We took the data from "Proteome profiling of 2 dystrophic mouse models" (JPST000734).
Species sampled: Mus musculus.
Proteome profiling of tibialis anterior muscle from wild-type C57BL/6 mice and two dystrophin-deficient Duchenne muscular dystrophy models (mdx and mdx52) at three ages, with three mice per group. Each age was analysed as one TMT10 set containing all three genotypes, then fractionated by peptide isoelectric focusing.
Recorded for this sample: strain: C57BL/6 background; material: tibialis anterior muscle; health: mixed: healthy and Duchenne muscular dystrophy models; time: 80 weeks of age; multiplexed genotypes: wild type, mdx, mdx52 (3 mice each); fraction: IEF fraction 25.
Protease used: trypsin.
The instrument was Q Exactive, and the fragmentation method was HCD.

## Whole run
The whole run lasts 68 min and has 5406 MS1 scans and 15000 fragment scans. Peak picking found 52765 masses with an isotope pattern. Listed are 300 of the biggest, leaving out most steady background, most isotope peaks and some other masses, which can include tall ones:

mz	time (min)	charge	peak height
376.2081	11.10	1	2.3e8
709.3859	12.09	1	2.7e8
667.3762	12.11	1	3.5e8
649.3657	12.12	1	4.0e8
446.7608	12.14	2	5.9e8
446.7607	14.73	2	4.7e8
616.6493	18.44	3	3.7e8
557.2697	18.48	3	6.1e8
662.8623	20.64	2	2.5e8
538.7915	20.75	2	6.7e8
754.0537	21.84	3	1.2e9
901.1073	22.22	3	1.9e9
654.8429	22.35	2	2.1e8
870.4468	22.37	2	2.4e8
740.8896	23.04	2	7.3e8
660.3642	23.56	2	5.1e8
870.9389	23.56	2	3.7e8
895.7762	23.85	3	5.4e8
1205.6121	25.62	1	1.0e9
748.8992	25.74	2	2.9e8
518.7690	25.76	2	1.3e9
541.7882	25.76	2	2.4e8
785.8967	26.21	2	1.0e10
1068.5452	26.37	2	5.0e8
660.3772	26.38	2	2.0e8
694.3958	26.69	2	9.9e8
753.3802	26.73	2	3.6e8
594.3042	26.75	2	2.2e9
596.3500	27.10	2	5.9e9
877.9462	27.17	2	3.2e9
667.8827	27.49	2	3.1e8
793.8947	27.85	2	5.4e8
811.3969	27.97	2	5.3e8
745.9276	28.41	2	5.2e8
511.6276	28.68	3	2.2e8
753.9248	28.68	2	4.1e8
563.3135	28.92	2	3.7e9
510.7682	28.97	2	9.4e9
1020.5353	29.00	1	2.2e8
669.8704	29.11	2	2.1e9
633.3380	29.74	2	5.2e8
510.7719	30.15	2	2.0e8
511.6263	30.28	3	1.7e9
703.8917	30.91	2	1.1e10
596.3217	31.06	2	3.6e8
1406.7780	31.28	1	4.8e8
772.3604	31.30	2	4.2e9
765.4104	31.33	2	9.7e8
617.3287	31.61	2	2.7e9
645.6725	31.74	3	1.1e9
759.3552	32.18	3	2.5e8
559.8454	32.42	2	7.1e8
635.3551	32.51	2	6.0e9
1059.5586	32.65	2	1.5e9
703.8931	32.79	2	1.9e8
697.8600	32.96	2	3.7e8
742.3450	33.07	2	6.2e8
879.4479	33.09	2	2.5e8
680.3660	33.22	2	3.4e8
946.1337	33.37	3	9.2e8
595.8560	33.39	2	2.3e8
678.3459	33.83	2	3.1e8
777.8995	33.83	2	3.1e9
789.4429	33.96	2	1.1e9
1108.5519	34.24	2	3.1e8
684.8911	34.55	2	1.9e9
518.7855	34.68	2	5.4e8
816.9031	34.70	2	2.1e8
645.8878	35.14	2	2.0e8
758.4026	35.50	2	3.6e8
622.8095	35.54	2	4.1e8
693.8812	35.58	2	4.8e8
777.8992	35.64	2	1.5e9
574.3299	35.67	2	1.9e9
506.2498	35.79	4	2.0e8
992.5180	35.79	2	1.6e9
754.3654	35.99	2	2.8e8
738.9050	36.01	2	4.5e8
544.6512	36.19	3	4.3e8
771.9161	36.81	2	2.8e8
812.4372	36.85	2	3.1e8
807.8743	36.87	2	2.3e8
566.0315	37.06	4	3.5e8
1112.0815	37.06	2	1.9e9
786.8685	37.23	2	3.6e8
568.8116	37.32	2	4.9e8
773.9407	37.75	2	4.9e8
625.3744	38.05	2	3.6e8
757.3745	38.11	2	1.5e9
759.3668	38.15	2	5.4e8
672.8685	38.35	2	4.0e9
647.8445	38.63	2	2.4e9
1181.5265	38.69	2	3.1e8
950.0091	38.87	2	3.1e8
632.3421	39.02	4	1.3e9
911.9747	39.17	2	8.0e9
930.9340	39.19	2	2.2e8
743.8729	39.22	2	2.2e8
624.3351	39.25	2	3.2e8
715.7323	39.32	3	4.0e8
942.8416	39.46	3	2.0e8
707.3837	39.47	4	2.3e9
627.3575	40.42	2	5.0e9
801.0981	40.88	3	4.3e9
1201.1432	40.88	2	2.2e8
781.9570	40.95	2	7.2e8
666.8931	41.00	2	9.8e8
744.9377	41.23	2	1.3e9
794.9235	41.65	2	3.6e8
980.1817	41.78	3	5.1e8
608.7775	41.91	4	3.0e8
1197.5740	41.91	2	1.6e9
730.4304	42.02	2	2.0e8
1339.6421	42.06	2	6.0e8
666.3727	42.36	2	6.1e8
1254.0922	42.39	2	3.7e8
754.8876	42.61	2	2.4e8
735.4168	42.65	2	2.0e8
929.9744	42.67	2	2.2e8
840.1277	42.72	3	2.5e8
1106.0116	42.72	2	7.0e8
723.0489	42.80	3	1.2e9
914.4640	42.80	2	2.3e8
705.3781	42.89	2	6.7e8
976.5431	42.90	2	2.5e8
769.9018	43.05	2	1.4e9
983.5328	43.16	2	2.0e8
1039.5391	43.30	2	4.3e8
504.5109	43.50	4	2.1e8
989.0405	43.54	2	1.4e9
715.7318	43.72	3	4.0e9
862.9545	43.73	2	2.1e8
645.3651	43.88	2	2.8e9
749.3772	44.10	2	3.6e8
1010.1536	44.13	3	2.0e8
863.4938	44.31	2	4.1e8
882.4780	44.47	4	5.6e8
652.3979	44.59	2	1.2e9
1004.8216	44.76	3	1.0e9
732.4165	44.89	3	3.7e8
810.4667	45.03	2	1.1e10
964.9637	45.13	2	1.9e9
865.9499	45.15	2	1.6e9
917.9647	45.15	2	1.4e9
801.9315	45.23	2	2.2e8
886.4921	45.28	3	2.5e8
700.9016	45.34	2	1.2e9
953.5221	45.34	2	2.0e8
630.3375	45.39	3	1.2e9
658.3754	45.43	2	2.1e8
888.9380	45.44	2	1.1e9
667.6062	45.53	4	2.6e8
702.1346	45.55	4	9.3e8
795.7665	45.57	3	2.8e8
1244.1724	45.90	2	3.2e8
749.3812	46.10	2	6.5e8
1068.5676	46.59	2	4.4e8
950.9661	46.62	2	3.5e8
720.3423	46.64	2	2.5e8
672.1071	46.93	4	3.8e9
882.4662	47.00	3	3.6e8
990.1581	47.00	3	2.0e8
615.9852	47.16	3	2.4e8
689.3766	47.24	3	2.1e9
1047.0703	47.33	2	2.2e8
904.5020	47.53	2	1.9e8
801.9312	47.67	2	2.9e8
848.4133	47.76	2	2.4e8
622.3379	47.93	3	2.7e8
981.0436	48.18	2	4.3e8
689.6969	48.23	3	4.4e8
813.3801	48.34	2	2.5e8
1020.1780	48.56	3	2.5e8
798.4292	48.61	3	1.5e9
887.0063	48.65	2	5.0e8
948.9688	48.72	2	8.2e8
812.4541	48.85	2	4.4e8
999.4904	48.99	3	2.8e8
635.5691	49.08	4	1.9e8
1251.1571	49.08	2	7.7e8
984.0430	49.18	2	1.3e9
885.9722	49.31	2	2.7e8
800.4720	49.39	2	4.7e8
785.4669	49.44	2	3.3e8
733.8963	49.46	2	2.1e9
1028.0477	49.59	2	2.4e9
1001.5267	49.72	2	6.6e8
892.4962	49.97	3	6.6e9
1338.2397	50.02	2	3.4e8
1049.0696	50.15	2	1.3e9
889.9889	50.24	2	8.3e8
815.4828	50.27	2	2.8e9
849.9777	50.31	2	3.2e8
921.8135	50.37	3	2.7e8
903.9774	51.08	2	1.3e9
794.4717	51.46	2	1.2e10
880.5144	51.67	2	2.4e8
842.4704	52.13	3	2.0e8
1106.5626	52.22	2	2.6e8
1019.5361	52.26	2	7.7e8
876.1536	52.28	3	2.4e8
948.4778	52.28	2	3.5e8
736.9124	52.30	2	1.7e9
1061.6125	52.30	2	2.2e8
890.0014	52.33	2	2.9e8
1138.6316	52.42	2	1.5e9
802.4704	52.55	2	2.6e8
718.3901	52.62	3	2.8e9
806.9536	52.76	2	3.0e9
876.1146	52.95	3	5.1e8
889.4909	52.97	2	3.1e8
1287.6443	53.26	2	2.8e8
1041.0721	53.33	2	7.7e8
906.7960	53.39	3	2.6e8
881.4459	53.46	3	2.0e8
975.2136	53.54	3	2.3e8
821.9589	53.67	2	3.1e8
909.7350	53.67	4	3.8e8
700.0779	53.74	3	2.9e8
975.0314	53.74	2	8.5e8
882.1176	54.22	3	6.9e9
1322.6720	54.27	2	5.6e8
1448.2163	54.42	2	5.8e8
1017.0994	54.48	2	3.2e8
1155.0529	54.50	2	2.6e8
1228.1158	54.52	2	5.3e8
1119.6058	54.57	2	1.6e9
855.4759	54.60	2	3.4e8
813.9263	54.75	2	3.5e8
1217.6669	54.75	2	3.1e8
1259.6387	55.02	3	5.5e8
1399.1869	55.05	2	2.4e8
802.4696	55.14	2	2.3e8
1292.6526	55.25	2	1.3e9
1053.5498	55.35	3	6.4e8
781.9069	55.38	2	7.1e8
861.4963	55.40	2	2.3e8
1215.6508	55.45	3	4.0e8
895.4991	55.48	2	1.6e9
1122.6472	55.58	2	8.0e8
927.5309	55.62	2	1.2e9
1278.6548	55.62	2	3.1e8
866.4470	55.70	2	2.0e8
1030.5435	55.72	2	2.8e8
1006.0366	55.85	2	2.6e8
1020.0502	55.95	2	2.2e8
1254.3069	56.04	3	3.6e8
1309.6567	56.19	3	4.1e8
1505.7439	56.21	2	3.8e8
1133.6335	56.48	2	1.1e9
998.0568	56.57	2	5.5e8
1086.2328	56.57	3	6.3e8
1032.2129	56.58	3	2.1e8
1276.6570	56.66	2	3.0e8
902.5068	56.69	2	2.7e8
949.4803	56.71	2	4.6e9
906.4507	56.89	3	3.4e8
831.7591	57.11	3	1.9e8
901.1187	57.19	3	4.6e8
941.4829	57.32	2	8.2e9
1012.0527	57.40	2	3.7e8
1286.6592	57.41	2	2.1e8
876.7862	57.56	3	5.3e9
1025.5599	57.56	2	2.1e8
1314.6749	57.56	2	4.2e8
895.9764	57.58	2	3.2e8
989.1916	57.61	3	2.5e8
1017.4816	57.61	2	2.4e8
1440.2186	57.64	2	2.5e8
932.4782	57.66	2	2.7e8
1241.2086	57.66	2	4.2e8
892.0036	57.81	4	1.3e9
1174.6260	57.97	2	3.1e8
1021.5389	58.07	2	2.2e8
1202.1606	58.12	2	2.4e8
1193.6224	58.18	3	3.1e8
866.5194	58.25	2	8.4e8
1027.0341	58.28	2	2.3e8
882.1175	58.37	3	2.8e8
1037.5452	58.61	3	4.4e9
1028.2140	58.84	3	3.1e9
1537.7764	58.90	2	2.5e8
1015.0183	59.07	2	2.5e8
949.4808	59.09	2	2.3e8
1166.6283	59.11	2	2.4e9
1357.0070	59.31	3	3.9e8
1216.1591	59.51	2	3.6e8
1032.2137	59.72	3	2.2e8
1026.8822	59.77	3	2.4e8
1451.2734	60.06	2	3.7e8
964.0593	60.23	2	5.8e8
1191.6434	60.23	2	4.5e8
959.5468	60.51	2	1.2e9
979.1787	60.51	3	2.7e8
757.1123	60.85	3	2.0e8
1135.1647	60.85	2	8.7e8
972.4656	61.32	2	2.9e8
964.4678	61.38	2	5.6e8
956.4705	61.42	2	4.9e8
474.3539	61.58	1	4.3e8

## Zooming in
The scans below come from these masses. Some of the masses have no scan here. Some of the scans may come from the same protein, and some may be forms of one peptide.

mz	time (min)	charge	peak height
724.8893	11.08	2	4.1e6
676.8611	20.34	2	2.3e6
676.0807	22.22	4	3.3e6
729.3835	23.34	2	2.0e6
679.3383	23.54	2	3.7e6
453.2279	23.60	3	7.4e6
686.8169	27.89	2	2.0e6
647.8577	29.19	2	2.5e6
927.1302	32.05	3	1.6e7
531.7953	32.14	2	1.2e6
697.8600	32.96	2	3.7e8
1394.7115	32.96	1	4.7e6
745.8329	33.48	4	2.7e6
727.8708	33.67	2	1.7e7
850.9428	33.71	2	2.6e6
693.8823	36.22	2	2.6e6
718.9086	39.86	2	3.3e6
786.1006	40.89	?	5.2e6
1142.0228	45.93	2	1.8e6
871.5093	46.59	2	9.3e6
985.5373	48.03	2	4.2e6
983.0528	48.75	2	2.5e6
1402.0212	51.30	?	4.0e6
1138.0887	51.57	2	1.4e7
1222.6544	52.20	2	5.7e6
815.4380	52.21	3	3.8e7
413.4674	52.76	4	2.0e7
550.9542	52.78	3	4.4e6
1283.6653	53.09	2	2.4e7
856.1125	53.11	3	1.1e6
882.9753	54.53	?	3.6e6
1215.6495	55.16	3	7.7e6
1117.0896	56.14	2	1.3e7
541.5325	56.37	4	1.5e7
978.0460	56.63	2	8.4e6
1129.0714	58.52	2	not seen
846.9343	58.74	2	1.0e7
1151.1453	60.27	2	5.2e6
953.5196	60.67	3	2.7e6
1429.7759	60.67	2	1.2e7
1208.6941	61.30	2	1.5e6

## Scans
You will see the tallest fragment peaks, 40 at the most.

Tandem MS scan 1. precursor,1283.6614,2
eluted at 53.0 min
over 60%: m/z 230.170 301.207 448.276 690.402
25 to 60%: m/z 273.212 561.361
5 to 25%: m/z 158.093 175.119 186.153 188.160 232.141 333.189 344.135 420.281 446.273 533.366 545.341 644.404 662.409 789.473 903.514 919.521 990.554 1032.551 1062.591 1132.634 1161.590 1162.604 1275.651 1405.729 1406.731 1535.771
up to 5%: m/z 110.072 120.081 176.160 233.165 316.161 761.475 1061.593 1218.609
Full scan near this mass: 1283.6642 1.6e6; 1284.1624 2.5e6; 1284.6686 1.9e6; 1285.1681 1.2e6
Matched peaks: 175.119 y1+, 232.141 y2+, 333.189 y3+, 446.273 y4+, 545.341 y5+, 644.404 y6+, 919.521 y9+, 990.554 y10+, 1061.593 y11+, 1132.634 y12+, 1405.729 y15+, 301.207 b1+, 448.276 b2+, 561.361 b3+, 690.402 b4+, 789.473 b5+, 903.514 b6+, 1032.551 b7+, 1161.590 b8+, 158.093 y1-NH3+, 316.161 y3-NH3+, 273.212 a1+, 420.281 a2+, 533.366 a3+, 662.409 a4+, 761.475 a5+, 120.081 imm(F), 230.170 intact tag, 1406.731 y15+ iso1
Potential peptides:
* [TMT6plex]-AFLEVNEEGSEAAASTSVVITGR (0.99)
Source protein: Antithrombin-III (Serpinc1, P32261)

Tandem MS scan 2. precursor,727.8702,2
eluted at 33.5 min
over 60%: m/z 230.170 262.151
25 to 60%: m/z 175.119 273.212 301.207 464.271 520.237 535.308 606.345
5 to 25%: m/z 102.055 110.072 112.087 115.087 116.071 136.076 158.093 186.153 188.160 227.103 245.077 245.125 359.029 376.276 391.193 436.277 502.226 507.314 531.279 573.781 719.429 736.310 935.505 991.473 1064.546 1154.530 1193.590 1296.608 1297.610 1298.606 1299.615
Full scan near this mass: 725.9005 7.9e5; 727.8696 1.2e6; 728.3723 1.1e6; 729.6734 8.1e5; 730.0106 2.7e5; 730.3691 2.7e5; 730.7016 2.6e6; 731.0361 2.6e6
Matched peaks: 175.119 y1+, 262.151 y2+, 391.193 y3+, 520.237 y4+, 736.310 y6+, 991.473 y9+, 1154.530 y10+, 301.207 b1+, 464.271 b2+, 535.308 b3+, 606.345 b4+, 719.429 b5+, 935.505 b7+, 1064.546 b8+, 1193.590 b9+, 158.093 y1-NH3+, 245.125 y2-NH3+, 502.226 y4-H2O+, 273.212 a1+, 436.277 a2+, 507.314 a3+, 245.077 int DE, 102.055 imm(E), 112.087 imm(R-NH3), 136.076 imm(Y), 230.170 intact tag
Potential peptides:
* [TMT6plex]-AYAALTDEESR (0.99)
Source protein: Translocation protein SEC63 homolog (Sec63, Q8VHE0)

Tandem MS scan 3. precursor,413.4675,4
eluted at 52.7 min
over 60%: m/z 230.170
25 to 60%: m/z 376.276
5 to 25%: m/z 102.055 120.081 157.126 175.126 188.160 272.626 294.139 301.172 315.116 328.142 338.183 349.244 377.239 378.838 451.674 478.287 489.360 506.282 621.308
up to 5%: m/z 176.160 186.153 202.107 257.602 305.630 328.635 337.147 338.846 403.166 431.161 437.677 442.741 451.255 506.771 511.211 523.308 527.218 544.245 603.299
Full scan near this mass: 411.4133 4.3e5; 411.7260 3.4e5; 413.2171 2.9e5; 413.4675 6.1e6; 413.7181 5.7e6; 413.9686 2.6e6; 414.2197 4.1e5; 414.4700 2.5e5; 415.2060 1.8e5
Matched peaks: none
Potential peptides: unassigned

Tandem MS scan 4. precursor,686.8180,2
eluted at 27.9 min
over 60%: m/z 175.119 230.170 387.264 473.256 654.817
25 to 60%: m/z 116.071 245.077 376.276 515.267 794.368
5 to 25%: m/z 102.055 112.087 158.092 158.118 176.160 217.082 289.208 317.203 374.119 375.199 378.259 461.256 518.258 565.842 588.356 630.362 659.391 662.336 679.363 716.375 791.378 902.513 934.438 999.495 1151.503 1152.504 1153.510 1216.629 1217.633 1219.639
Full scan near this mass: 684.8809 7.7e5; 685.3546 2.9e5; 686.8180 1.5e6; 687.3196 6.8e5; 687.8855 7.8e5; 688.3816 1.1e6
Matched peaks: 175.119 y1+, 375.199 y3+, 518.258 y4+, 794.368 y6+, 317.203 b1+, 158.092 y1-NH3+, 515.267 b3-CH4SO+, 662.336 b4-CH4SO+, 791.378 b5-CH4SO+, 934.438 b6-CH4SO+, 289.208 a1+, 654.817 precursor-CH4SO++, 102.055 imm(E), 112.087 imm(R-NH3), 230.170 intact tag
Potential peptides:
* [TMT6plex]-SM[Oxidation]DFEE[Methyl]AER (0.85)
* other (0.15)
Source protein: Thioredoxin-like protein 1 (Txnl1, Q8CDN6)

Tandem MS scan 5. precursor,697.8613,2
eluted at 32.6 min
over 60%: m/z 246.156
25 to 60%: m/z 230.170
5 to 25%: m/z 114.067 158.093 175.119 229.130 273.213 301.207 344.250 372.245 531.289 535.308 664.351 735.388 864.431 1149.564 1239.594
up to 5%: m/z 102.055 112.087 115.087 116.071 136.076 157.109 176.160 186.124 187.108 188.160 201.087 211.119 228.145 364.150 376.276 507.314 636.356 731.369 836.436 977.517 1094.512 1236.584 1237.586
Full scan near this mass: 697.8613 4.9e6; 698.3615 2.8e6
Matched peaks: 175.119 y1+, 246.156 y2+, 531.289 y5+, 731.369 y7+, 1094.512 y10+, 301.207 b1+, 372.245 b2+, 535.308 b3+, 664.351 b4+, 735.388 b5+, 864.431 b6+, 977.517 b7+, 1149.564 b9+, 157.109 y1-H2O+, 158.093 y1-NH3+, 228.145 y2-H2O+, 229.130 y2-NH3+, 273.213 a1+, 344.250 a2+, 507.314 a3+, 636.356 a4+, 836.436 a6+, 201.087 int EA, 364.150 int AYE, 102.055 imm(E), 112.087 imm(R-NH3), 136.076 imm(Y), 230.170 intact tag
Potential peptides:
* [TMT6plex]-AAYEAELGDAR (0.99)
Source protein: Prelamin-A/C (Lmna, P48678)

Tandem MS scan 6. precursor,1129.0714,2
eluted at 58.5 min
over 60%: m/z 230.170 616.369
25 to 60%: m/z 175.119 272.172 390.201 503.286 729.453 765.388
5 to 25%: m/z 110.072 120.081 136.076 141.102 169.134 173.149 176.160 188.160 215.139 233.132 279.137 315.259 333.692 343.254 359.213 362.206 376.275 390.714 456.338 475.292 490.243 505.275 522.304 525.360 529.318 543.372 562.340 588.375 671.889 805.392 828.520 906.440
Matched peaks: 175.119 y1+, 522.304 y4+, 765.388 y7+, 390.201 b1+, 503.286 b2+, 616.369 b3+, 729.453 b4+, 828.520 b5+, 505.275 y4-NH3+, 362.206 a1+, 475.292 a2+, 588.375 a3+, 120.081 imm(F), 230.170 intact tag
Potential peptides:
* [TMT6plex]-C[Carbamidomethyl]LLIVM[Oxidation]EC[Carbamidomethyl]LDGGELFSR (0.99)
Source protein: MAP kinase-activated protein kinase 2 (Mapkapk2, P49138)

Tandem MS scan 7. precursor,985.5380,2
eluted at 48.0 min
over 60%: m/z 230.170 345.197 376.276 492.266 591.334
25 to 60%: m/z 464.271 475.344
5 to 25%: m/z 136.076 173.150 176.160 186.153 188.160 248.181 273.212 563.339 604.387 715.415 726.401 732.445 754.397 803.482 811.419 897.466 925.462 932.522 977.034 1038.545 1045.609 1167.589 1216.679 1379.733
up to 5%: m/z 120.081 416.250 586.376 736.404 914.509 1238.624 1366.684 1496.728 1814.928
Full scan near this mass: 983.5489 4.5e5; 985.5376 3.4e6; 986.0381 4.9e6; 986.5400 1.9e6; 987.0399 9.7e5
Matched peaks: 376.276 y1+, 475.344 y2+, 604.387 y3+, 732.445 y4+, 803.482 y5+, 932.522 y6+, 1045.609 y7+, 1216.679 y9+, 1379.733 y10+, 345.197 b1+, 492.266 b2+, 591.334 b3+, 754.397 b4+, 811.419 b5+, 925.462 b6+, 1038.545 b7+, 1167.589 b8+, 1238.624 b9+, 1366.684 b10+, 586.376 y3-H2O+, 715.415 y4-NH3+, 914.509 y6-H2O+, 464.271 a2+, 563.339 a3+, 726.401 a4+, 897.466 a6+, 120.081 imm(F), 136.076 imm(Y), 230.170 intact tag
Potential peptides:
* [TMT6plex]-DFVYGNLEAQEVK[TMT6plex] (0.99)
Source protein: F-box only protein 40 (Fbxo40, P62932)

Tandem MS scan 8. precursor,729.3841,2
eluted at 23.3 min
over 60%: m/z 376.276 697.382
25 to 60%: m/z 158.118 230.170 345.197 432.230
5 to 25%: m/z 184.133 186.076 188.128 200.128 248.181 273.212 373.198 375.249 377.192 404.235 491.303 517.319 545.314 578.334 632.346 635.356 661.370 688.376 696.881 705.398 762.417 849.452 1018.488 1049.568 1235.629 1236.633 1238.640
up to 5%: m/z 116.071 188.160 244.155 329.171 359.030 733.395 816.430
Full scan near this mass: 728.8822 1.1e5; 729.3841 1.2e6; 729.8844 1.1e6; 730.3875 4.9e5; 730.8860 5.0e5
Matched peaks: 376.276 y1+, 491.303 y2+, 578.334 y3+, 345.197 b1+, 432.230 b2+, 545.314 b3+, 632.346 b4+, 733.395 b5+, 661.370 y4-CH4SO+, 762.417 y5-CH4SO+, 849.452 y6-CH4SO+, 1049.568 y8-CH4SO+, 816.430 b6-CH4SO+, 1018.488 b8-CH4SO+, 404.235 a2+, 517.319 a3+, 705.398 a5+, 697.382 precursor-CH4SO++, 230.170 intact tag
Potential peptides:
* [TMT6plex]-DSISTM[Oxidation]SDK[TMT6plex] (0.99)
Source protein: Motile sperm domain-containing protein 2 (Mospd2, Q9CWP6)

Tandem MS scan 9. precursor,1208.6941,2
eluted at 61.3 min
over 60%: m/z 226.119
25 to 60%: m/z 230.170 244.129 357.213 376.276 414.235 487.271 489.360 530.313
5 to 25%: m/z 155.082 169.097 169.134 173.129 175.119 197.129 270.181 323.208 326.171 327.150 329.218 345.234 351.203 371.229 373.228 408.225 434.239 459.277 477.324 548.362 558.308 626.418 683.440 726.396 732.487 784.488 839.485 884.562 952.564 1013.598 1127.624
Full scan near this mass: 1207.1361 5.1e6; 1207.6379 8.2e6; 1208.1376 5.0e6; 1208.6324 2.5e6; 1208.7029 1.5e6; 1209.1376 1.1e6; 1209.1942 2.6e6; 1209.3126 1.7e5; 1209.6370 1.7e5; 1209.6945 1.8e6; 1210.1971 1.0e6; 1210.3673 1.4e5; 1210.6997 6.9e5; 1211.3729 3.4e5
Matched peaks: 376.276 y1+, 477.324 y2+, 548.362 y3+, 732.487 y5+, 373.228 b1+, 487.271 b2+, 558.308 b3+, 726.396 b5+, 839.485 b6+, 952.564 b7+, 345.234 a1+, 459.277 a2+, 530.313 a3+, 357.213 int AIAT, 230.170 intact tag
Potential peptides:
* [TMT6plex]-E[Methyl]NAPAIIFIDEIDAIATK[TMT6plex] (0.90)
Source protein: 26S proteasome regulatory subunit 6B (Psmc4, P54775)

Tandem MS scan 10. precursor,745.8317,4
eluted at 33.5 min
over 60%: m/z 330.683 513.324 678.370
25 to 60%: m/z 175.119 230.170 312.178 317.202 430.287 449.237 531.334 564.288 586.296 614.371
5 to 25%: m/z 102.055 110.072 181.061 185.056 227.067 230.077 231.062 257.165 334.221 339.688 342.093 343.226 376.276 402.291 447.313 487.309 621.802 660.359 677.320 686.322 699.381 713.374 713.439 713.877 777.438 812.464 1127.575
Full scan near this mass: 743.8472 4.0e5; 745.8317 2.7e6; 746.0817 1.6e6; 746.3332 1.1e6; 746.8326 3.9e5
Matched peaks: 175.119 y1+, 312.178 y2+, 449.237 y3+, 586.296 y4+, 699.381 y5+, 812.464 y6+, 1127.575 y9+, 564.288 y9++, 621.802 y10++, 686.322 y11++, 317.202 b1+, 430.287 b2+, 531.334 b3+, 678.370 b4+, 777.438 b5+, 677.320 y11-H2O++, 513.324 b3-H2O+, 614.371 b4-CH4SO+, 660.359 b4-H2O+, 713.439 b5-CH4SO+, 402.291 a2+, 230.077 int DN, 231.062 int DD, 102.055 imm(E), 110.072 imm(H), 230.170 intact tag
Potential peptides:
* [TMT6plex]-SLTM[Oxidation]VEDNEDDDEDGEELLHHHR (0.99)
Source protein: Prelamin-A/C (Lmna, P48678)

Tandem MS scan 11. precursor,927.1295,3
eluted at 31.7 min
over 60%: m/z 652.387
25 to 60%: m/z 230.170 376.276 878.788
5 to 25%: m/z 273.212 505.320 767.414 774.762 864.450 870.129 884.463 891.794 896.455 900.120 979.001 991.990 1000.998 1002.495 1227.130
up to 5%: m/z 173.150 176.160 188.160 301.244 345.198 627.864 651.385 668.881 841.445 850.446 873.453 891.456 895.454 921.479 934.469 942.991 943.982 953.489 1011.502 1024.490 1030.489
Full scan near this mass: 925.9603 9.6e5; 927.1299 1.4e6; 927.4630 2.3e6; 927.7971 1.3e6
Matched peaks: none
Potential peptides: not identified

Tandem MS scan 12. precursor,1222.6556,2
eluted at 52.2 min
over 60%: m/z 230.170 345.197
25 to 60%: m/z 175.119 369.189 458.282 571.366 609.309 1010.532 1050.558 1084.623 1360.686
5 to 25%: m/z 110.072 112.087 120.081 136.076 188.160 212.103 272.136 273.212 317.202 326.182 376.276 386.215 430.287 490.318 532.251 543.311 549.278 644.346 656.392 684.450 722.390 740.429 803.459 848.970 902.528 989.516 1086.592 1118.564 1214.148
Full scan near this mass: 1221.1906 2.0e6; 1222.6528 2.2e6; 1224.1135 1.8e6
Matched peaks: 175.119 y1+, 386.215 y3+, 549.278 y4+, 989.516 y8+, 1118.564 y9+, 1360.686 y11+, 1050.558 y17++, 345.197 b1+, 458.282 b2+, 571.366 b3+, 684.450 b4+, 1084.623 b7+, 848.970 b12++, 272.136 y2-NH3+, 369.189 y3-NH3+, 532.251 y4-NH3+, 317.202 a1+, 430.287 a2+, 1214.148 precursor-NH3++, 212.103 int PN, 112.087 imm(R-NH3), 136.076 imm(Y), 230.170 intact tag
Potential peptides:
* [TMT6plex]-DIILREDLEELQAQYPNR (0.99)
Source protein: NADH-cytochrome b5 reductase 1 (Cyb5r1, Q9DB73)

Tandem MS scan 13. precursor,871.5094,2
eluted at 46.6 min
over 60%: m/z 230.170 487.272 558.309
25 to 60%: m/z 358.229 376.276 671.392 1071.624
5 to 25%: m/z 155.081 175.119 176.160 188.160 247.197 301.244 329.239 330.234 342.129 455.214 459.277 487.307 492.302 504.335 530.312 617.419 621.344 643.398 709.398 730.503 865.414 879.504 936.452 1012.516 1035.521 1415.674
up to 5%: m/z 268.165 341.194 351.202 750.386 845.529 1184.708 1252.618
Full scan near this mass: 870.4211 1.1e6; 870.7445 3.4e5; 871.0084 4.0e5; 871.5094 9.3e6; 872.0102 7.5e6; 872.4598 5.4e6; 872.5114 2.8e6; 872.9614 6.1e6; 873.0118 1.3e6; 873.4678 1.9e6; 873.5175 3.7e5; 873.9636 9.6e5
Matched peaks: 376.276 y1+, 504.335 y2+, 617.419 y3+, 730.503 y4+, 845.529 y5+, 1071.624 y7+, 1184.708 y8+, 358.229 b1+, 487.272 b2+, 558.309 b3+, 671.392 b4+, 1012.516 b7+, 487.307 y2-NH3+, 330.234 a1+, 459.277 a2+, 530.312 a3+, 643.398 a4+, 342.129 int PED, 455.214 int IPED, 230.170 intact tag
Potential peptides:
* [TMT6plex]-QEAIPEDIIQK[TMT6plex] (0.99)
Source protein: Insulin-degrading enzyme (Ide, Q8CGB9)

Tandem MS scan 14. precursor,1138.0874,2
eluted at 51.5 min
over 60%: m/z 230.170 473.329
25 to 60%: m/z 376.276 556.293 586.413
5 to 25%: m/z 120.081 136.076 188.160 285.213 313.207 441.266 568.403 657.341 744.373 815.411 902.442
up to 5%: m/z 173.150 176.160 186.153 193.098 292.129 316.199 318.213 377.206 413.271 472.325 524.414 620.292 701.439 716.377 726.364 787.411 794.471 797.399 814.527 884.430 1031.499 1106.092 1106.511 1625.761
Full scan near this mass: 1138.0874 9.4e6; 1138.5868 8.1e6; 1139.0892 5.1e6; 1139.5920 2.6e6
Matched peaks: 376.276 y1+, 473.329 y2+, 586.413 y3+, 701.439 y4+, 814.527 y5+, 377.206 b1+, 620.292 b3+, 568.403 y3-H2O+, 441.266 b2-CH4SO+, 556.293 b3-CH4SO+, 657.341 b4-CH4SO+, 744.373 b5-CH4SO+, 815.411 b6-CH4SO+, 902.442 b7-CH4SO+, 1625.761 b13-CH4SO+, 1106.092 precursor-CH4SO++, 292.129 int YQ, 120.081 imm(F), 136.076 imm(Y), 230.170 intact tag
Potential peptides:
* [TMT6plex]-M[Oxidation]QDTSASFGYQLDLPK[TMT6plex] (0.90)
Source protein: Mitochondrial import receptor subunit TOM40 homolog (Tomm40, Q9QYA2)

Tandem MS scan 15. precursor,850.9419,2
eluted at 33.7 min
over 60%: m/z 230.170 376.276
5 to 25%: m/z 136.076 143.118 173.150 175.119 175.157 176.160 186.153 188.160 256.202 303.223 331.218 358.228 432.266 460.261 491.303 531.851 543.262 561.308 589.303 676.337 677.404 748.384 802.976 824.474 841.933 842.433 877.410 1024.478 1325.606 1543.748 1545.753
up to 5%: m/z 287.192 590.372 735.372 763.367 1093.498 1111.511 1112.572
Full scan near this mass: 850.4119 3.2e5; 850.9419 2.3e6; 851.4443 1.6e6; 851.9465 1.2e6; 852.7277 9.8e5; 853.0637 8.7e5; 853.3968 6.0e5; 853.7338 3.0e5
Matched peaks: 376.276 y1+, 491.303 y2+, 590.372 y3+, 677.404 y4+, 824.474 y5+, 1112.572 y8+, 331.218 b1+, 460.261 b2+, 589.303 b3+, 676.337 b4+, 763.367 b5+, 877.410 b6+, 1024.478 b7+, 1111.511 b8+, 1325.606 b10+, 1093.498 b8-H2O+, 303.223 a1+, 432.266 a2+, 561.308 a3+, 735.372 a5+, 841.933 precursor-H2O++, 842.433 precursor-NH3++, 230.170 intact tag
Potential peptides:
* [TMT6plex]-TEESSNFSVDK[TMT6plex] (0.99)
Source protein: Thyroxine-binding globulin (Serpina7, P61939)

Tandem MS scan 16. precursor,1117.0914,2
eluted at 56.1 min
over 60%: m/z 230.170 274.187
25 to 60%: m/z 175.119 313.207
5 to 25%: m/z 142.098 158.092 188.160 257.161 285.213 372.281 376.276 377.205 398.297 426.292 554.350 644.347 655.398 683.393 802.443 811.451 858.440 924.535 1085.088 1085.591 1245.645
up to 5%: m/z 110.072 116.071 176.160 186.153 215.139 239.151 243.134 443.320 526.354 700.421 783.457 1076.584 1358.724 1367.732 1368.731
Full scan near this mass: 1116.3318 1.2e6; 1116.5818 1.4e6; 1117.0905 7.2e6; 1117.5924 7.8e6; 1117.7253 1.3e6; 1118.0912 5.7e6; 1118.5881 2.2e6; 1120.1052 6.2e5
Matched peaks: 175.119 y1+, 274.187 y2+, 802.443 y7+, 1245.645 y11+, 1358.724 y12+, 377.205 b1+, 158.092 y1-NH3+, 257.161 y2-NH3+, 426.292 b2-CH4SO+, 554.350 b3-CH4SO+, 683.393 b4-CH4SO+, 811.451 b5-CH4SO+, 924.535 b6-CH4SO+, 1367.732 b10-CH4SO+, 1085.088 precursor-CH4SO++, 230.170 intact tag, 1085.591 precursor-CH4SO++ iso1, 1368.731 b10-CH4SO+ iso1
Potential peptides:
* [TMT6plex]-M[Oxidation]IQEQISNLEAQITDVR (0.85)
* other (0.15)
Source protein: Keratin, type I cytoskeletal 9 (KRT9, P35527, Homo sapiens) (or a close relative), a common contaminant

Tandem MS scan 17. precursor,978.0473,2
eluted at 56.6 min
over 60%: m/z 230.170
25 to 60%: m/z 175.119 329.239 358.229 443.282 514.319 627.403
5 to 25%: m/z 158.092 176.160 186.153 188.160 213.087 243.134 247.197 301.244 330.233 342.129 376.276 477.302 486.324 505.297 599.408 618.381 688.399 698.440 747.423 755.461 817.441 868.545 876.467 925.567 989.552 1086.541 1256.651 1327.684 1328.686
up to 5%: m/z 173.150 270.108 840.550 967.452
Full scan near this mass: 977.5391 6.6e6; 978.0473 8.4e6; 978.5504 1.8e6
Matched peaks: 175.119 y1+, 688.399 y6+, 817.441 y7+, 1086.541 y10+, 1256.651 y12+, 1327.684 y13+, 329.239 b1+, 443.282 b2+, 514.319 b3+, 627.403 b4+, 698.440 b5+, 755.461 b6+, 868.545 b7+, 925.567 b8+, 158.092 y1-NH3+, 301.244 a1+, 486.324 a3+, 599.408 a4+, 840.550 a7+, 213.087 int PD, 243.134 int EL, 270.108 int GPD, 342.129 int PDE, 230.170 intact tag, 1328.686 y13+ iso1
Potential peptides:
* [TMT6plex]-VNALAGLGPDELSALER with an M+1 precursor (0.99)
Source protein: Trophoblast glycoprotein-like (Tpbgl, Q8C013)

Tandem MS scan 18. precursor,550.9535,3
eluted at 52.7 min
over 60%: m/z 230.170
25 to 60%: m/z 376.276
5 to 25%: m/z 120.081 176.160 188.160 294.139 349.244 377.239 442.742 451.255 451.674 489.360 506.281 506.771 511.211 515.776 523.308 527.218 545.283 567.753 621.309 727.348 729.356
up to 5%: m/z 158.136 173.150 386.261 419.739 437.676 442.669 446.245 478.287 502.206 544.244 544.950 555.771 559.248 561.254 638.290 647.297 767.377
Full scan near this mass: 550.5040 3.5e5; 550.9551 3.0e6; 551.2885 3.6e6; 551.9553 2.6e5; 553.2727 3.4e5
Matched peaks: 376.276 y1+, 489.360 y2+, 515.776 y6++, 377.239 b1+, 506.281 b2+, 621.309 b3+, 506.771 y6-H2O++, 349.244 a1+, 478.287 a2+, 544.950 precursor-H2O+++, 545.283 precursor-NH3+++, 120.081 imm(F), 230.170 intact tag
Potential peptides:
* [TMT6plex]-FEDENFILK[TMT6plex] with a calcium ion in place of two protons (+37.947 Da) (unlocalised) (0.90)
Source protein: Peptidyl-prolyl cis-trans isomerase A (Ppia, P17742)

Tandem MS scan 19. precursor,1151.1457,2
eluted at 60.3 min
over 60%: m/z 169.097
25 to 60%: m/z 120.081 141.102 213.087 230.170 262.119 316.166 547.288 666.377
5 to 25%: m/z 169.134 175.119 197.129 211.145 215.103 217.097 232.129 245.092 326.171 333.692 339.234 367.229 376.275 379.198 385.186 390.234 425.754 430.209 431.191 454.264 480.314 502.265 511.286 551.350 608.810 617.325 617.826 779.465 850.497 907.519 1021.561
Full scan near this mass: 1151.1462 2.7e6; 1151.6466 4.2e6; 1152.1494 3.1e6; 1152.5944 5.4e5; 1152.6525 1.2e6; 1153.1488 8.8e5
Matched peaks: 232.129 y2+, 379.198 y3+, 547.288 y5+, 367.229 b1+, 480.314 b2+, 551.350 b3+, 666.377 b4+, 779.465 b5+, 850.497 b6+, 907.519 b7+, 1021.561 b8+, 617.325 b10++, 215.103 y2-NH3+, 608.810 b10-NH3++, 339.234 a1+, 316.166 int PAF, 326.171 int PDL, 430.209 int PAFN, 120.081 imm(F), 230.170 intact tag, 617.826 b10++ iso1
Potential peptides:
* [TMT6plex]-HIADLAGNPDLVLPVPAFNV (0.99)
Source protein: Beta-enolase (Eno3, P21550)

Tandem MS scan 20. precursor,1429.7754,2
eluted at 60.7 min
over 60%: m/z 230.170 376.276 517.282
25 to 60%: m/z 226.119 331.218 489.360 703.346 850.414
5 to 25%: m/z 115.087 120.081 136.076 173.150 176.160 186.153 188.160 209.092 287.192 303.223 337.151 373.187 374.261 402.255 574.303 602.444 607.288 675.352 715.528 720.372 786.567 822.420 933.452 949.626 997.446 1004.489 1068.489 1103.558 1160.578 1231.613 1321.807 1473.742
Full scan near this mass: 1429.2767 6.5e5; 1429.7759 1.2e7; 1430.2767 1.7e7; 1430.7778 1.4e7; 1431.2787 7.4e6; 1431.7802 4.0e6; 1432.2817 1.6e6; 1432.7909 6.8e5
Matched peaks: 376.276 y1+, 489.360 y2+, 602.444 y3+, 715.528 y4+, 786.567 y5+, 949.626 y6+, 1321.807 y9+, 331.218 b1+, 402.255 b2+, 517.282 b3+, 574.303 b4+, 703.346 b5+, 850.414 b6+, 997.446 b7+, 1068.489 b8+, 933.452 b7-CH4SO+, 1004.489 b8-CH4SO+, 1103.558 b9-CH4SO+, 1160.578 b10-CH4SO+, 1231.613 b11-CH4SO+, 1473.742 b13-CH4SO+, 303.223 a1+, 374.261 a2+, 675.352 a5+, 822.420 a6+, 226.119 int PQ, 373.187 int PQF, 607.288 int PQFYA, 720.372 int PQFYAL, 120.081 imm(F), 136.076 imm(Y), 230.170 intact tag
Potential peptides:
* [TMT6plex]-TADGEFM[Oxidation]AVGAIEPQFYALLLK[TMT6plex] (0.99)
Source protein: Alpha-methylacyl-CoA racemase (Amacr, O09174)

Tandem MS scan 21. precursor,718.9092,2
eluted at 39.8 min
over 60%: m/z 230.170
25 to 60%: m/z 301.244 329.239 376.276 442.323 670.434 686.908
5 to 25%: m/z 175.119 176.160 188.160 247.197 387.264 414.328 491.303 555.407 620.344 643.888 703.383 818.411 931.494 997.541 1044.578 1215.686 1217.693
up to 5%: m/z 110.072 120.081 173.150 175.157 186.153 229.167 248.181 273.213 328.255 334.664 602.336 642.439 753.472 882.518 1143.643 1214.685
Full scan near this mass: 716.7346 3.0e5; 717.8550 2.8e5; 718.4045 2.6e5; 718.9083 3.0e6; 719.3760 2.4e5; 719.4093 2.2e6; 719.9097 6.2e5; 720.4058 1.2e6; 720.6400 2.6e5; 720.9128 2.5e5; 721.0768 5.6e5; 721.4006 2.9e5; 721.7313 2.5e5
Matched peaks: 376.276 y1+, 491.303 y2+, 620.344 y3+, 329.239 b1+, 442.323 b2+, 555.407 b3+, 670.434 b4+, 602.336 y3-H2O+, 703.383 y4-CH4SO+, 818.411 y5-CH4SO+, 931.494 y6-CH4SO+, 1044.578 y7-CH4SO+, 753.472 b5-CH4SO+, 882.518 b6-CH4SO+, 997.541 b7-CH4SO+, 301.244 a1+, 414.328 a2+, 642.439 a4+, 686.908 precursor-CH4SO++, 230.170 intact tag
Potential peptides:
* [TMT6plex]-VILDM[Oxidation]EDK[TMT6plex] (0.99)
Source protein: F-box/SPRY domain-containing protein 1 (Fbxo45, Q8K3B1)

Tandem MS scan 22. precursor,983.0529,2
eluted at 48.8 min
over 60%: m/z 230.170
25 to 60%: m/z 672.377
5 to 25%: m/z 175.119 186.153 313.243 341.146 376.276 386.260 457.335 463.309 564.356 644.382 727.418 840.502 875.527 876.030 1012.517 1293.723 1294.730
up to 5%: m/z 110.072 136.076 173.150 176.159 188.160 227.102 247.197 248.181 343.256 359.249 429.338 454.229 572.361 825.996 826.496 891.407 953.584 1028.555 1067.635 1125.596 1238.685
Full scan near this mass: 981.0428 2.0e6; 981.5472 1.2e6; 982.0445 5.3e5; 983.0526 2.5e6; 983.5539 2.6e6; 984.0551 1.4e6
Matched peaks: 376.276 y1+, 463.309 y2+, 564.356 y3+, 727.418 y4+, 840.502 y5+, 953.584 y6+, 1067.635 y7+, 1293.723 y9+, 672.377 b3+, 1012.517 b6+, 1125.596 b7+, 1238.685 b8+, 359.249 y1-NH3+, 644.382 a3+, 341.146 int PEN, 454.229 int PENL, 136.076 imm(Y), 230.170 intact tag, 1294.730 y9+ iso1
Potential peptides:
* [TMT6plex]-DVK[Succinyl]PENLLYTSK[TMT6plex] (0.90)
Source protein: MAP kinase-activated protein kinase 2 (Mapkapk2, P49138) (or a close relative)

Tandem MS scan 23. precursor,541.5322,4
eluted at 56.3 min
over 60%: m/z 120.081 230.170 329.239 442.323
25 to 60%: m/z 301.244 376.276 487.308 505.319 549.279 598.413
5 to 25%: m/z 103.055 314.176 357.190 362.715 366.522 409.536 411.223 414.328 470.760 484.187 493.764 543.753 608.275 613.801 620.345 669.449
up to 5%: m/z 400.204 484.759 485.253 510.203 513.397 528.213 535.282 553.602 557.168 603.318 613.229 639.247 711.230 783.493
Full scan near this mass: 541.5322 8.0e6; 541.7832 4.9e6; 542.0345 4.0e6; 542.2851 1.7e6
Matched peaks: 376.276 y1+, 505.319 y2+, 620.345 y3+, 329.239 b1+, 442.323 b2+, 598.413 b4+, 669.449 b5+, 783.493 b6+, 487.308 y2-H2O+, 603.318 y3-NH3+, 608.275 y8-H2O++, 301.244 a1+, 414.328 a2+, 513.397 a3+, 120.081 imm(F), 230.170 intact tag
Potential peptides:
* [TMT6plex]-VLVGANFEEVAFDEK[TMT6plex] plus a calcium ion in place of two protons (+37.947 Da), site not determined (0.90)
Source protein: Protein disulfide-isomerase (P4hb, P09103)

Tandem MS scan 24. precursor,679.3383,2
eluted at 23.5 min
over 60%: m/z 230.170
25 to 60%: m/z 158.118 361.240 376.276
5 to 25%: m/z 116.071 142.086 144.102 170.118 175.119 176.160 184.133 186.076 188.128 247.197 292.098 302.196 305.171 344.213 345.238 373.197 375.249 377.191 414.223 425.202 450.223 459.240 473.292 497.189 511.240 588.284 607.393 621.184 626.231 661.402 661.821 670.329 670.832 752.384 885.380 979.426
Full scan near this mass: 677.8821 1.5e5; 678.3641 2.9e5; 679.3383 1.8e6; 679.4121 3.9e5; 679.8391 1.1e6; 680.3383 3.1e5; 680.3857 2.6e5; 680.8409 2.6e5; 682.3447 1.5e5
Matched peaks: 376.276 y1+, 450.223 y5++, 344.213 b1+, 459.240 b2+, 588.284 b3+, 473.292 y2-NH3+, 752.384 y4-H2O+, 377.191 y4-NH3++, 670.329 precursor-H2O++, 230.170 intact tag, 670.832 precursor-H2O++ iso1
Potential peptides:
* [TMT6plex]-NDEELNK[TMT6plex], carrying a calcium ion in place of two protons (+37.947 Da) at an undetermined site (0.90)
Source protein: Histone H2A type 1-B (H2ac4, C0HKE1) (or a close relative)

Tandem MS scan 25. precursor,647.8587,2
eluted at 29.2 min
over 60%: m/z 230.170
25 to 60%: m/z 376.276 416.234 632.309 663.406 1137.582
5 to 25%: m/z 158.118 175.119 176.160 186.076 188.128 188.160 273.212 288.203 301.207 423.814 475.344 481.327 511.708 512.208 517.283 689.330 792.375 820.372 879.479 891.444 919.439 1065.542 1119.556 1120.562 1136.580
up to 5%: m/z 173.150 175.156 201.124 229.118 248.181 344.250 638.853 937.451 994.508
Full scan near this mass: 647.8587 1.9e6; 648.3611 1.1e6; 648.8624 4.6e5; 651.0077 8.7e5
Matched peaks: 376.276 y1+, 475.344 y2+, 663.406 y4+, 879.479 y6+, 994.508 y7+, 301.207 b1+, 416.234 b2+, 517.283 b3+, 632.309 b4+, 689.330 b5+, 820.372 b6+, 919.439 b7+, 273.212 a1+, 792.375 a6+, 891.444 a7+, 638.853 precursor-H2O++, 230.170 intact tag
Potential peptides:
* [TMT6plex]-ADTDGMVK[TMT6plex] (0.99)
Source protein: Dihydrolipoyl dehydrogenase, mitochondrial (Dld, O08749)

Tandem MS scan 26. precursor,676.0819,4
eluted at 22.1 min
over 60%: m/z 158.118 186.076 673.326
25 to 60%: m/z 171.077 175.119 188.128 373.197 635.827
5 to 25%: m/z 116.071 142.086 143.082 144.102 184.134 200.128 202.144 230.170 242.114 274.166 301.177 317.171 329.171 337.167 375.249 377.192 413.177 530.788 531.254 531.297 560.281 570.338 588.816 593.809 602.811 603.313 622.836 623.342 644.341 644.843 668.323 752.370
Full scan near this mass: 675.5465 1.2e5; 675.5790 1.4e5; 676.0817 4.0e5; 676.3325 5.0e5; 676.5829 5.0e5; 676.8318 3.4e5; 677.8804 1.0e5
Matched peaks: 175.119 y1+, 560.281 y6+, 673.326 y7+, 337.167 y7++, 530.788 b6++, 602.811 b8++, 752.370 b11++, 593.809 b8-H2O++, 242.114 int P[Oxidation]GA, 413.177 int P[Oxidation]GANG, 230.170 intact tag, 603.313 b8++ iso1
Potential peptides:
* [TMT6plex]-GEDGK[TMT6plex]DGSP[Oxidation]GEP[Oxidation]GANGLP[Oxidation]GAAGER (0.35)
* other (0.65)
Source protein: Collagen alpha-1(III) chain (Col3a1, P08121), if the peptide is right

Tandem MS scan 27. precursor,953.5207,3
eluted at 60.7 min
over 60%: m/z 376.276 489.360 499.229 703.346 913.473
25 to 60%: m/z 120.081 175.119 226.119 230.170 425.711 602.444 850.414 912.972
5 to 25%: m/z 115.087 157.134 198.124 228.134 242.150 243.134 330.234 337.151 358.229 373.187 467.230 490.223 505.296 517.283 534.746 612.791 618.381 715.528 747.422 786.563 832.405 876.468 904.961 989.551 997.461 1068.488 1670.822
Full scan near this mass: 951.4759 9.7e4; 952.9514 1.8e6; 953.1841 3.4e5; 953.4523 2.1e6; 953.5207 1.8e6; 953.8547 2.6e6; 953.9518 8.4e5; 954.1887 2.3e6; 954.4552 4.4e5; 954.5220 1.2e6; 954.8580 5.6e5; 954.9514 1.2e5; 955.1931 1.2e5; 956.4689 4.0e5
The same neutral mass as scan 20, at another charge and at about the same time. The peaks in common include that scan's b5+, b6+, b8+, y1+, y2+, y3+, y4+ and y5+.
Matched peaks: 376.276 y1+, 489.360 y2+, 602.444 y3+, 715.528 y4+, 786.563 y5+, 517.283 b3+, 703.346 b5+, 850.414 b6+, 1068.488 b8+, 832.405 b6-H2O+, 198.124 int PQ-CO, 226.119 int PQ, 228.134 int AVG, 242.150 int GAI, 243.134 int IE, 373.187 int PQF, 120.081 imm(F), 230.170 intact tag
Potential peptides:
* [TMT6plex]-TADGEFM[Oxidation]AVGAIEPQFYALLLK[TMT6plex] (0.90)
Source protein: Alpha-methylacyl-CoA racemase (Amacr, O09174)

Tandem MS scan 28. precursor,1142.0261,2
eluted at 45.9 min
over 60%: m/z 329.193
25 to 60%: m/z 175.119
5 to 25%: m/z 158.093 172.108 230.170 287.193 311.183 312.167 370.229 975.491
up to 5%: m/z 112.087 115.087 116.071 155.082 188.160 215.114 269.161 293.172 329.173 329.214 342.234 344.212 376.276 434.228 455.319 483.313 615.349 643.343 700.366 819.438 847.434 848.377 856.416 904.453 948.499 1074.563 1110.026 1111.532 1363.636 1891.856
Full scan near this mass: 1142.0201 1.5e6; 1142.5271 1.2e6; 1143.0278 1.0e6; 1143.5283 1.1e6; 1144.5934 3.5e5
Matched peaks: 175.119 y1+, 329.193 y3+, 856.416 y8+, 287.193 b1+, 434.228 b2+, 158.093 y1-NH3+, 215.114 y2-NH3+, 311.183 y3-H2O+, 312.167 y3-NH3+, 370.229 b2-CH4SO+, 483.313 b3-CH4SO+, 643.343 b4-CH4SO+, 700.366 b5-CH4SO+, 847.434 b6-CH4SO+, 904.453 b7-CH4SO+, 975.491 b8-CH4SO+, 1074.563 b9-CH4SO+, 1363.636 b11-CH4SO+, 1110.026 precursor-CH4SO++, 155.082 int PG, 112.087 imm(R-NH3), 230.170 intact tag
Potential peptides:
* [TMT6plex]-GM[Oxidation]LC[Carbamidomethyl]GFGAVC[Carbamidomethyl]EPSVEDPGR (0.70)
* other (0.30)
Source protein: Agrin (Agrn, A2ASQ1), if the peptide is right

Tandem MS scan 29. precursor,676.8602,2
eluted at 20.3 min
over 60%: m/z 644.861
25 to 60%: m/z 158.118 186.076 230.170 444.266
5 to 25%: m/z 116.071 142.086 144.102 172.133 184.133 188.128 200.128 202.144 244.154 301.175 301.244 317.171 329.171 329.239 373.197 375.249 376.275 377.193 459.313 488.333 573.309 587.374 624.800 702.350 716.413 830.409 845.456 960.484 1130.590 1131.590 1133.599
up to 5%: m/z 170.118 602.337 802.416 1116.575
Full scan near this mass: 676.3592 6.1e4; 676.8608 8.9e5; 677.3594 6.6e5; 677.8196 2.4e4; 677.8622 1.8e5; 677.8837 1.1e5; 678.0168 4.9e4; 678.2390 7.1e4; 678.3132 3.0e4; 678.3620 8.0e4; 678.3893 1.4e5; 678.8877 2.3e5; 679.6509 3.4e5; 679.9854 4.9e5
Matched peaks: 376.275 y1+, 329.239 b1+, 444.266 b2+, 573.309 b3+, 702.350 b4+, 830.409 b5+, 459.313 y2-CH4SO+, 587.374 y3-CH4SO+, 716.413 y4-CH4SO+, 845.456 y5-CH4SO+, 960.484 y6-CH4SO+, 301.244 a1+, 802.416 a5+, 644.861 precursor-CH4SO++, 230.170 intact tag
Potential peptides:
* [TMT6plex]-VDEEQM[Oxidation]K[TMT6plex] (0.99)
Source protein: X-ray repair cross-complementing protein 5 (Xrcc5, P27641)

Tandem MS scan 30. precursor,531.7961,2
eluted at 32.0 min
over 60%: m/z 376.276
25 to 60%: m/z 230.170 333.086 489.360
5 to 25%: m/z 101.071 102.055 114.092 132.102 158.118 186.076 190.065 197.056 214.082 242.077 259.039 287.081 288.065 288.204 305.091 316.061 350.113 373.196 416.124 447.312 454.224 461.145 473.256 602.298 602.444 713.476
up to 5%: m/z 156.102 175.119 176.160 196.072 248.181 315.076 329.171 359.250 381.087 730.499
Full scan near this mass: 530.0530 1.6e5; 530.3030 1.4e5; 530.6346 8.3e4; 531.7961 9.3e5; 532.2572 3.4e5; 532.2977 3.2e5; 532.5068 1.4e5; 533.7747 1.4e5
Matched peaks: none
Potential peptides: unassigned

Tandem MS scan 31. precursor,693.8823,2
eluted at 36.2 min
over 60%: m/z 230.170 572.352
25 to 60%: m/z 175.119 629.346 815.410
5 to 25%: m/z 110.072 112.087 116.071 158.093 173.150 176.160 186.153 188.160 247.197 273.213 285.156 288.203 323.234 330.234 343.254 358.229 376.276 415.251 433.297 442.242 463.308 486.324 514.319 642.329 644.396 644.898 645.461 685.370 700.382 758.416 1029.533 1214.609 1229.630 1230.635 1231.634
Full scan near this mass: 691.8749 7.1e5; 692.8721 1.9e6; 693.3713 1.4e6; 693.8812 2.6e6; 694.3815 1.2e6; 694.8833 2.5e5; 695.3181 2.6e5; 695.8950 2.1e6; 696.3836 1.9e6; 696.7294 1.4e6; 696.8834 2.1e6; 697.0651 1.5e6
Matched peaks: 175.119 y1+, 288.203 y2+, 572.352 y5+, 758.416 y7+, 1029.533 y10+, 358.229 b1+, 415.251 b2+, 514.319 b3+, 629.346 b4+, 700.382 b5+, 815.410 b6+, 158.093 y1-NH3+, 442.242 y4-NH3+, 330.234 a1+, 486.324 a3+, 685.370 precursor-NH3++, 285.156 int ING, 112.087 imm(R-NH3), 230.170 intact tag
Potential peptides:
* [TMT6plex]-QGVDADINGLR (0.99)
Source protein: Keratin, type I cytoskeletal 9 (KRT9, P35527, Homo sapiens) (or a close relative), a common contaminant

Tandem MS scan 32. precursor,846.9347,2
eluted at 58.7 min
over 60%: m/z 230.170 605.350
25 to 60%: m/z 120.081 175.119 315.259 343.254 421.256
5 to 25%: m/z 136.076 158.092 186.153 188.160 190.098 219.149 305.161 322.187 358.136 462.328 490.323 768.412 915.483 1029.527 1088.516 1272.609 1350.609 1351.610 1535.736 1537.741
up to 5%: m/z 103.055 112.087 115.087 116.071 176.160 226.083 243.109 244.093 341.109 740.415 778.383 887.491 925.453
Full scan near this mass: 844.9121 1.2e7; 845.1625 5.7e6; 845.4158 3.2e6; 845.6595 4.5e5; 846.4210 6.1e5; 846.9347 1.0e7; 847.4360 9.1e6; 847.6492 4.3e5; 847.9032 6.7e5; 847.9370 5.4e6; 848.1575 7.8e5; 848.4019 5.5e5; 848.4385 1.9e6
Matched peaks: 175.119 y1+, 322.187 y2+, 421.256 y3+, 778.383 y6+, 925.453 y7+, 1088.516 y8+, 1350.609 y10+, 343.254 b1+, 490.323 b2+, 605.350 b3+, 768.412 b4+, 915.483 b5+, 1029.527 b6+, 1272.609 b8+, 158.092 y1-NH3+, 305.161 y2-NH3+, 315.259 a1+, 462.328 a2+, 740.415 a4+, 887.491 a5+, 243.109 int NQ, 244.093 int QD, 358.136 int NQD, 112.087 imm(R-NH3), 120.081 imm(F), 136.076 imm(Y), 230.170 intact tag, 1351.610 y10+ iso1
Potential peptides:
* [TMT6plex]-LFDYFNQDVFR (0.99)
Source protein: Inositol polyphosphate-5-phosphatase A (Inpp5a, Q7TNC9)

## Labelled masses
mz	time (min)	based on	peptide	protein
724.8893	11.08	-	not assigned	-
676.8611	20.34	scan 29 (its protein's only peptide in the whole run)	[TMT6plex]-VDEEQM[Oxidation]K[TMT6plex]	Xrcc5 (rests on one peptide)
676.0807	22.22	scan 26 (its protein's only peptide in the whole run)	[TMT6plex]-GEDGK[TMT6plex]DGSP[Oxidation]GEP[Oxidation]GANGLP[Oxidation]GAAGER (only a guess)	Col3a1, if the peptide is right (rests on one peptide)
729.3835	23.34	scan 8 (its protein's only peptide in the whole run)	[TMT6plex]-DSISTM[Oxidation]SDK[TMT6plex]	Mospd2 (rests on one peptide)
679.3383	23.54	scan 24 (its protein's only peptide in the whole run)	[TMT6plex]-NDEELNK[TMT6plex], carrying a calcium ion in place of two protons (+37.947 Da) at an undetermined site	H2ac4 (or a close relative) (rests on one peptide)
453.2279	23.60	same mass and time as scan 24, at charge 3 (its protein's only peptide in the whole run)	[TMT6plex]-NDEELNK[TMT6plex] + a calcium ion in place of two protons (+37.947 Da) (site open)	H2ac4 (or a close relative) (rests on one peptide)
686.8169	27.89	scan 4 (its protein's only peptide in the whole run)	[TMT6plex]-SM[Oxidation]DFEE[Methyl]AER	Txnl1 (rests on one peptide)
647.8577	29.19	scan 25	[TMT6plex]-ADTDGMVK[TMT6plex]	Dld
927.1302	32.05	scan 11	not assigned	-
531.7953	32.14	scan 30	not assigned	-
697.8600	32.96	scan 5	[TMT6plex]-AAYEAELGDAR	Lmna
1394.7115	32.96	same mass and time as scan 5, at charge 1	[TMT6plex]-AAYEAELGDAR	Lmna
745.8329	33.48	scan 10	[TMT6plex]-SLTM[Oxidation]VEDNEDDDEDGEELLHHHR	Lmna
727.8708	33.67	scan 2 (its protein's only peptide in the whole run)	[TMT6plex]-AYAALTDEESR	Sec63 (rests on one peptide)
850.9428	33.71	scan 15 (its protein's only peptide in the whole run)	[TMT6plex]-TEESSNFSVDK[TMT6plex]	Serpina7 (rests on one peptide)
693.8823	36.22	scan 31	[TMT6plex]-QGVDADINGLR	KRT9 of Homo sapiens (or a close relative), a contaminant
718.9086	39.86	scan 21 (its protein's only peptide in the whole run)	[TMT6plex]-VILDM[Oxidation]EDK[TMT6plex]	Fbxo45 (rests on one peptide)
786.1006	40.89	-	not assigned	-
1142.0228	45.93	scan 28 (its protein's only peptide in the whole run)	[TMT6plex]-GM[Oxidation]LC[Carbamidomethyl]GFGAVC[Carbamidomethyl]EPSVEDPGR (uncertain)	Agrn, if the peptide is right (rests on one peptide)
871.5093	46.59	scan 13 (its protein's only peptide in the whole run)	[TMT6plex]-QEAIPEDIIQK[TMT6plex]	Ide (rests on one peptide)
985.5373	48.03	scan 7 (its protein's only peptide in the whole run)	[TMT6plex]-DFVYGNLEAQEVK[TMT6plex]	Fbxo40 (rests on one peptide)
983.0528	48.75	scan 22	[TMT6plex]-DVK[Succinyl]PENLLYTSK[TMT6plex]	Mapkapk2 (or a close relative)
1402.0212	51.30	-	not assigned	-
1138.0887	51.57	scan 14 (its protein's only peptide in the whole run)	[TMT6plex]-M[Oxidation]QDTSASFGYQLDLPK[TMT6plex]	Tomm40 (rests on one peptide)
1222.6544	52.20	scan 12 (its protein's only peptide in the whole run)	[TMT6plex]-DIILREDLEELQAQYPNR	Cyb5r1 (rests on one peptide)
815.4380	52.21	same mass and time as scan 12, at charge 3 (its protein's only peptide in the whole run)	[TMT6plex]-DIILREDLEELQAQYPNR	Cyb5r1 (rests on one peptide)
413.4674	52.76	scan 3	not assigned	-
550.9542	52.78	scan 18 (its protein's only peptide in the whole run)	[TMT6plex]-FEDENFILK[TMT6plex], carrying a calcium ion in place of two protons (+37.947 Da) at an undetermined site	Ppia (rests on one peptide)
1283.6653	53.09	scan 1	[TMT6plex]-AFLEVNEEGSEAAASTSVVITGR	Serpinc1
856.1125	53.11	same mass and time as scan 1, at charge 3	[TMT6plex]-AFLEVNEEGSEAAASTSVVITGR	Serpinc1
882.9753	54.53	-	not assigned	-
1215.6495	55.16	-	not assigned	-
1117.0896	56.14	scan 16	[TMT6plex]-M[Oxidation]IQEQISNLEAQITDVR	KRT9 of Homo sapiens (or a close relative), a contaminant
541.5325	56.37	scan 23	[TMT6plex]-VLVGANFEEVAFDEK[TMT6plex] with a calcium ion in place of two protons (+37.947 Da); the site is not settled	P4hb
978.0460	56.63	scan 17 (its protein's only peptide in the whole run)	[TMT6plex]-VNALAGLGPDELSALER with an M+1 precursor	Tpbgl (rests on one peptide)
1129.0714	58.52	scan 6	[TMT6plex]-C[Carbamidomethyl]LLIVM[Oxidation]EC[Carbamidomethyl]LDGGELFSR	Mapkapk2
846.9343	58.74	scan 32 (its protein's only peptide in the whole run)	[TMT6plex]-LFDYFNQDVFR	Inpp5a (rests on one peptide)
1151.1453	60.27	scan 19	[TMT6plex]-HIADLAGNPDLVLPVPAFNV	Eno3
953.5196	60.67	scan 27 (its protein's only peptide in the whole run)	[TMT6plex]-TADGEFM[Oxidation]AVGAIEPQFYALLLK[TMT6plex]	Amacr (rests on one peptide)
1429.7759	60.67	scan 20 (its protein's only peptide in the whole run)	[TMT6plex]-TADGEFM[Oxidation]AVGAIEPQFYALLLK[TMT6plex]	Amacr (rests on one peptide)
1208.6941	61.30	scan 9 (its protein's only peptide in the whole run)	[TMT6plex]-E[Methyl]NAPAIIFIDEIDAIATK[TMT6plex]	Psmc4 (rests on one peptide)

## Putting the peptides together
- Scans 5 and 10: 2 peptides of Prelamin-A/C (Lmna, P48678). These scans cover residues 79-89 and 546-568 of its 665 residues.
- Scans 6 and 22: 2 peptides of MAP kinase-activated protein kinase 2 (Mapkapk2, P49138). These scans cover residues 119-135 and 172-183 of its 386 residues. 1 of the peptides could also come from a close relative.
- Scans 16 and 31: 2 peptides of Keratin, type I cytoskeletal 9 (KRT9, P35527, Homo sapiens), a common contaminant. These scans cover residues 251-261 and 411-427 of its 623 residues.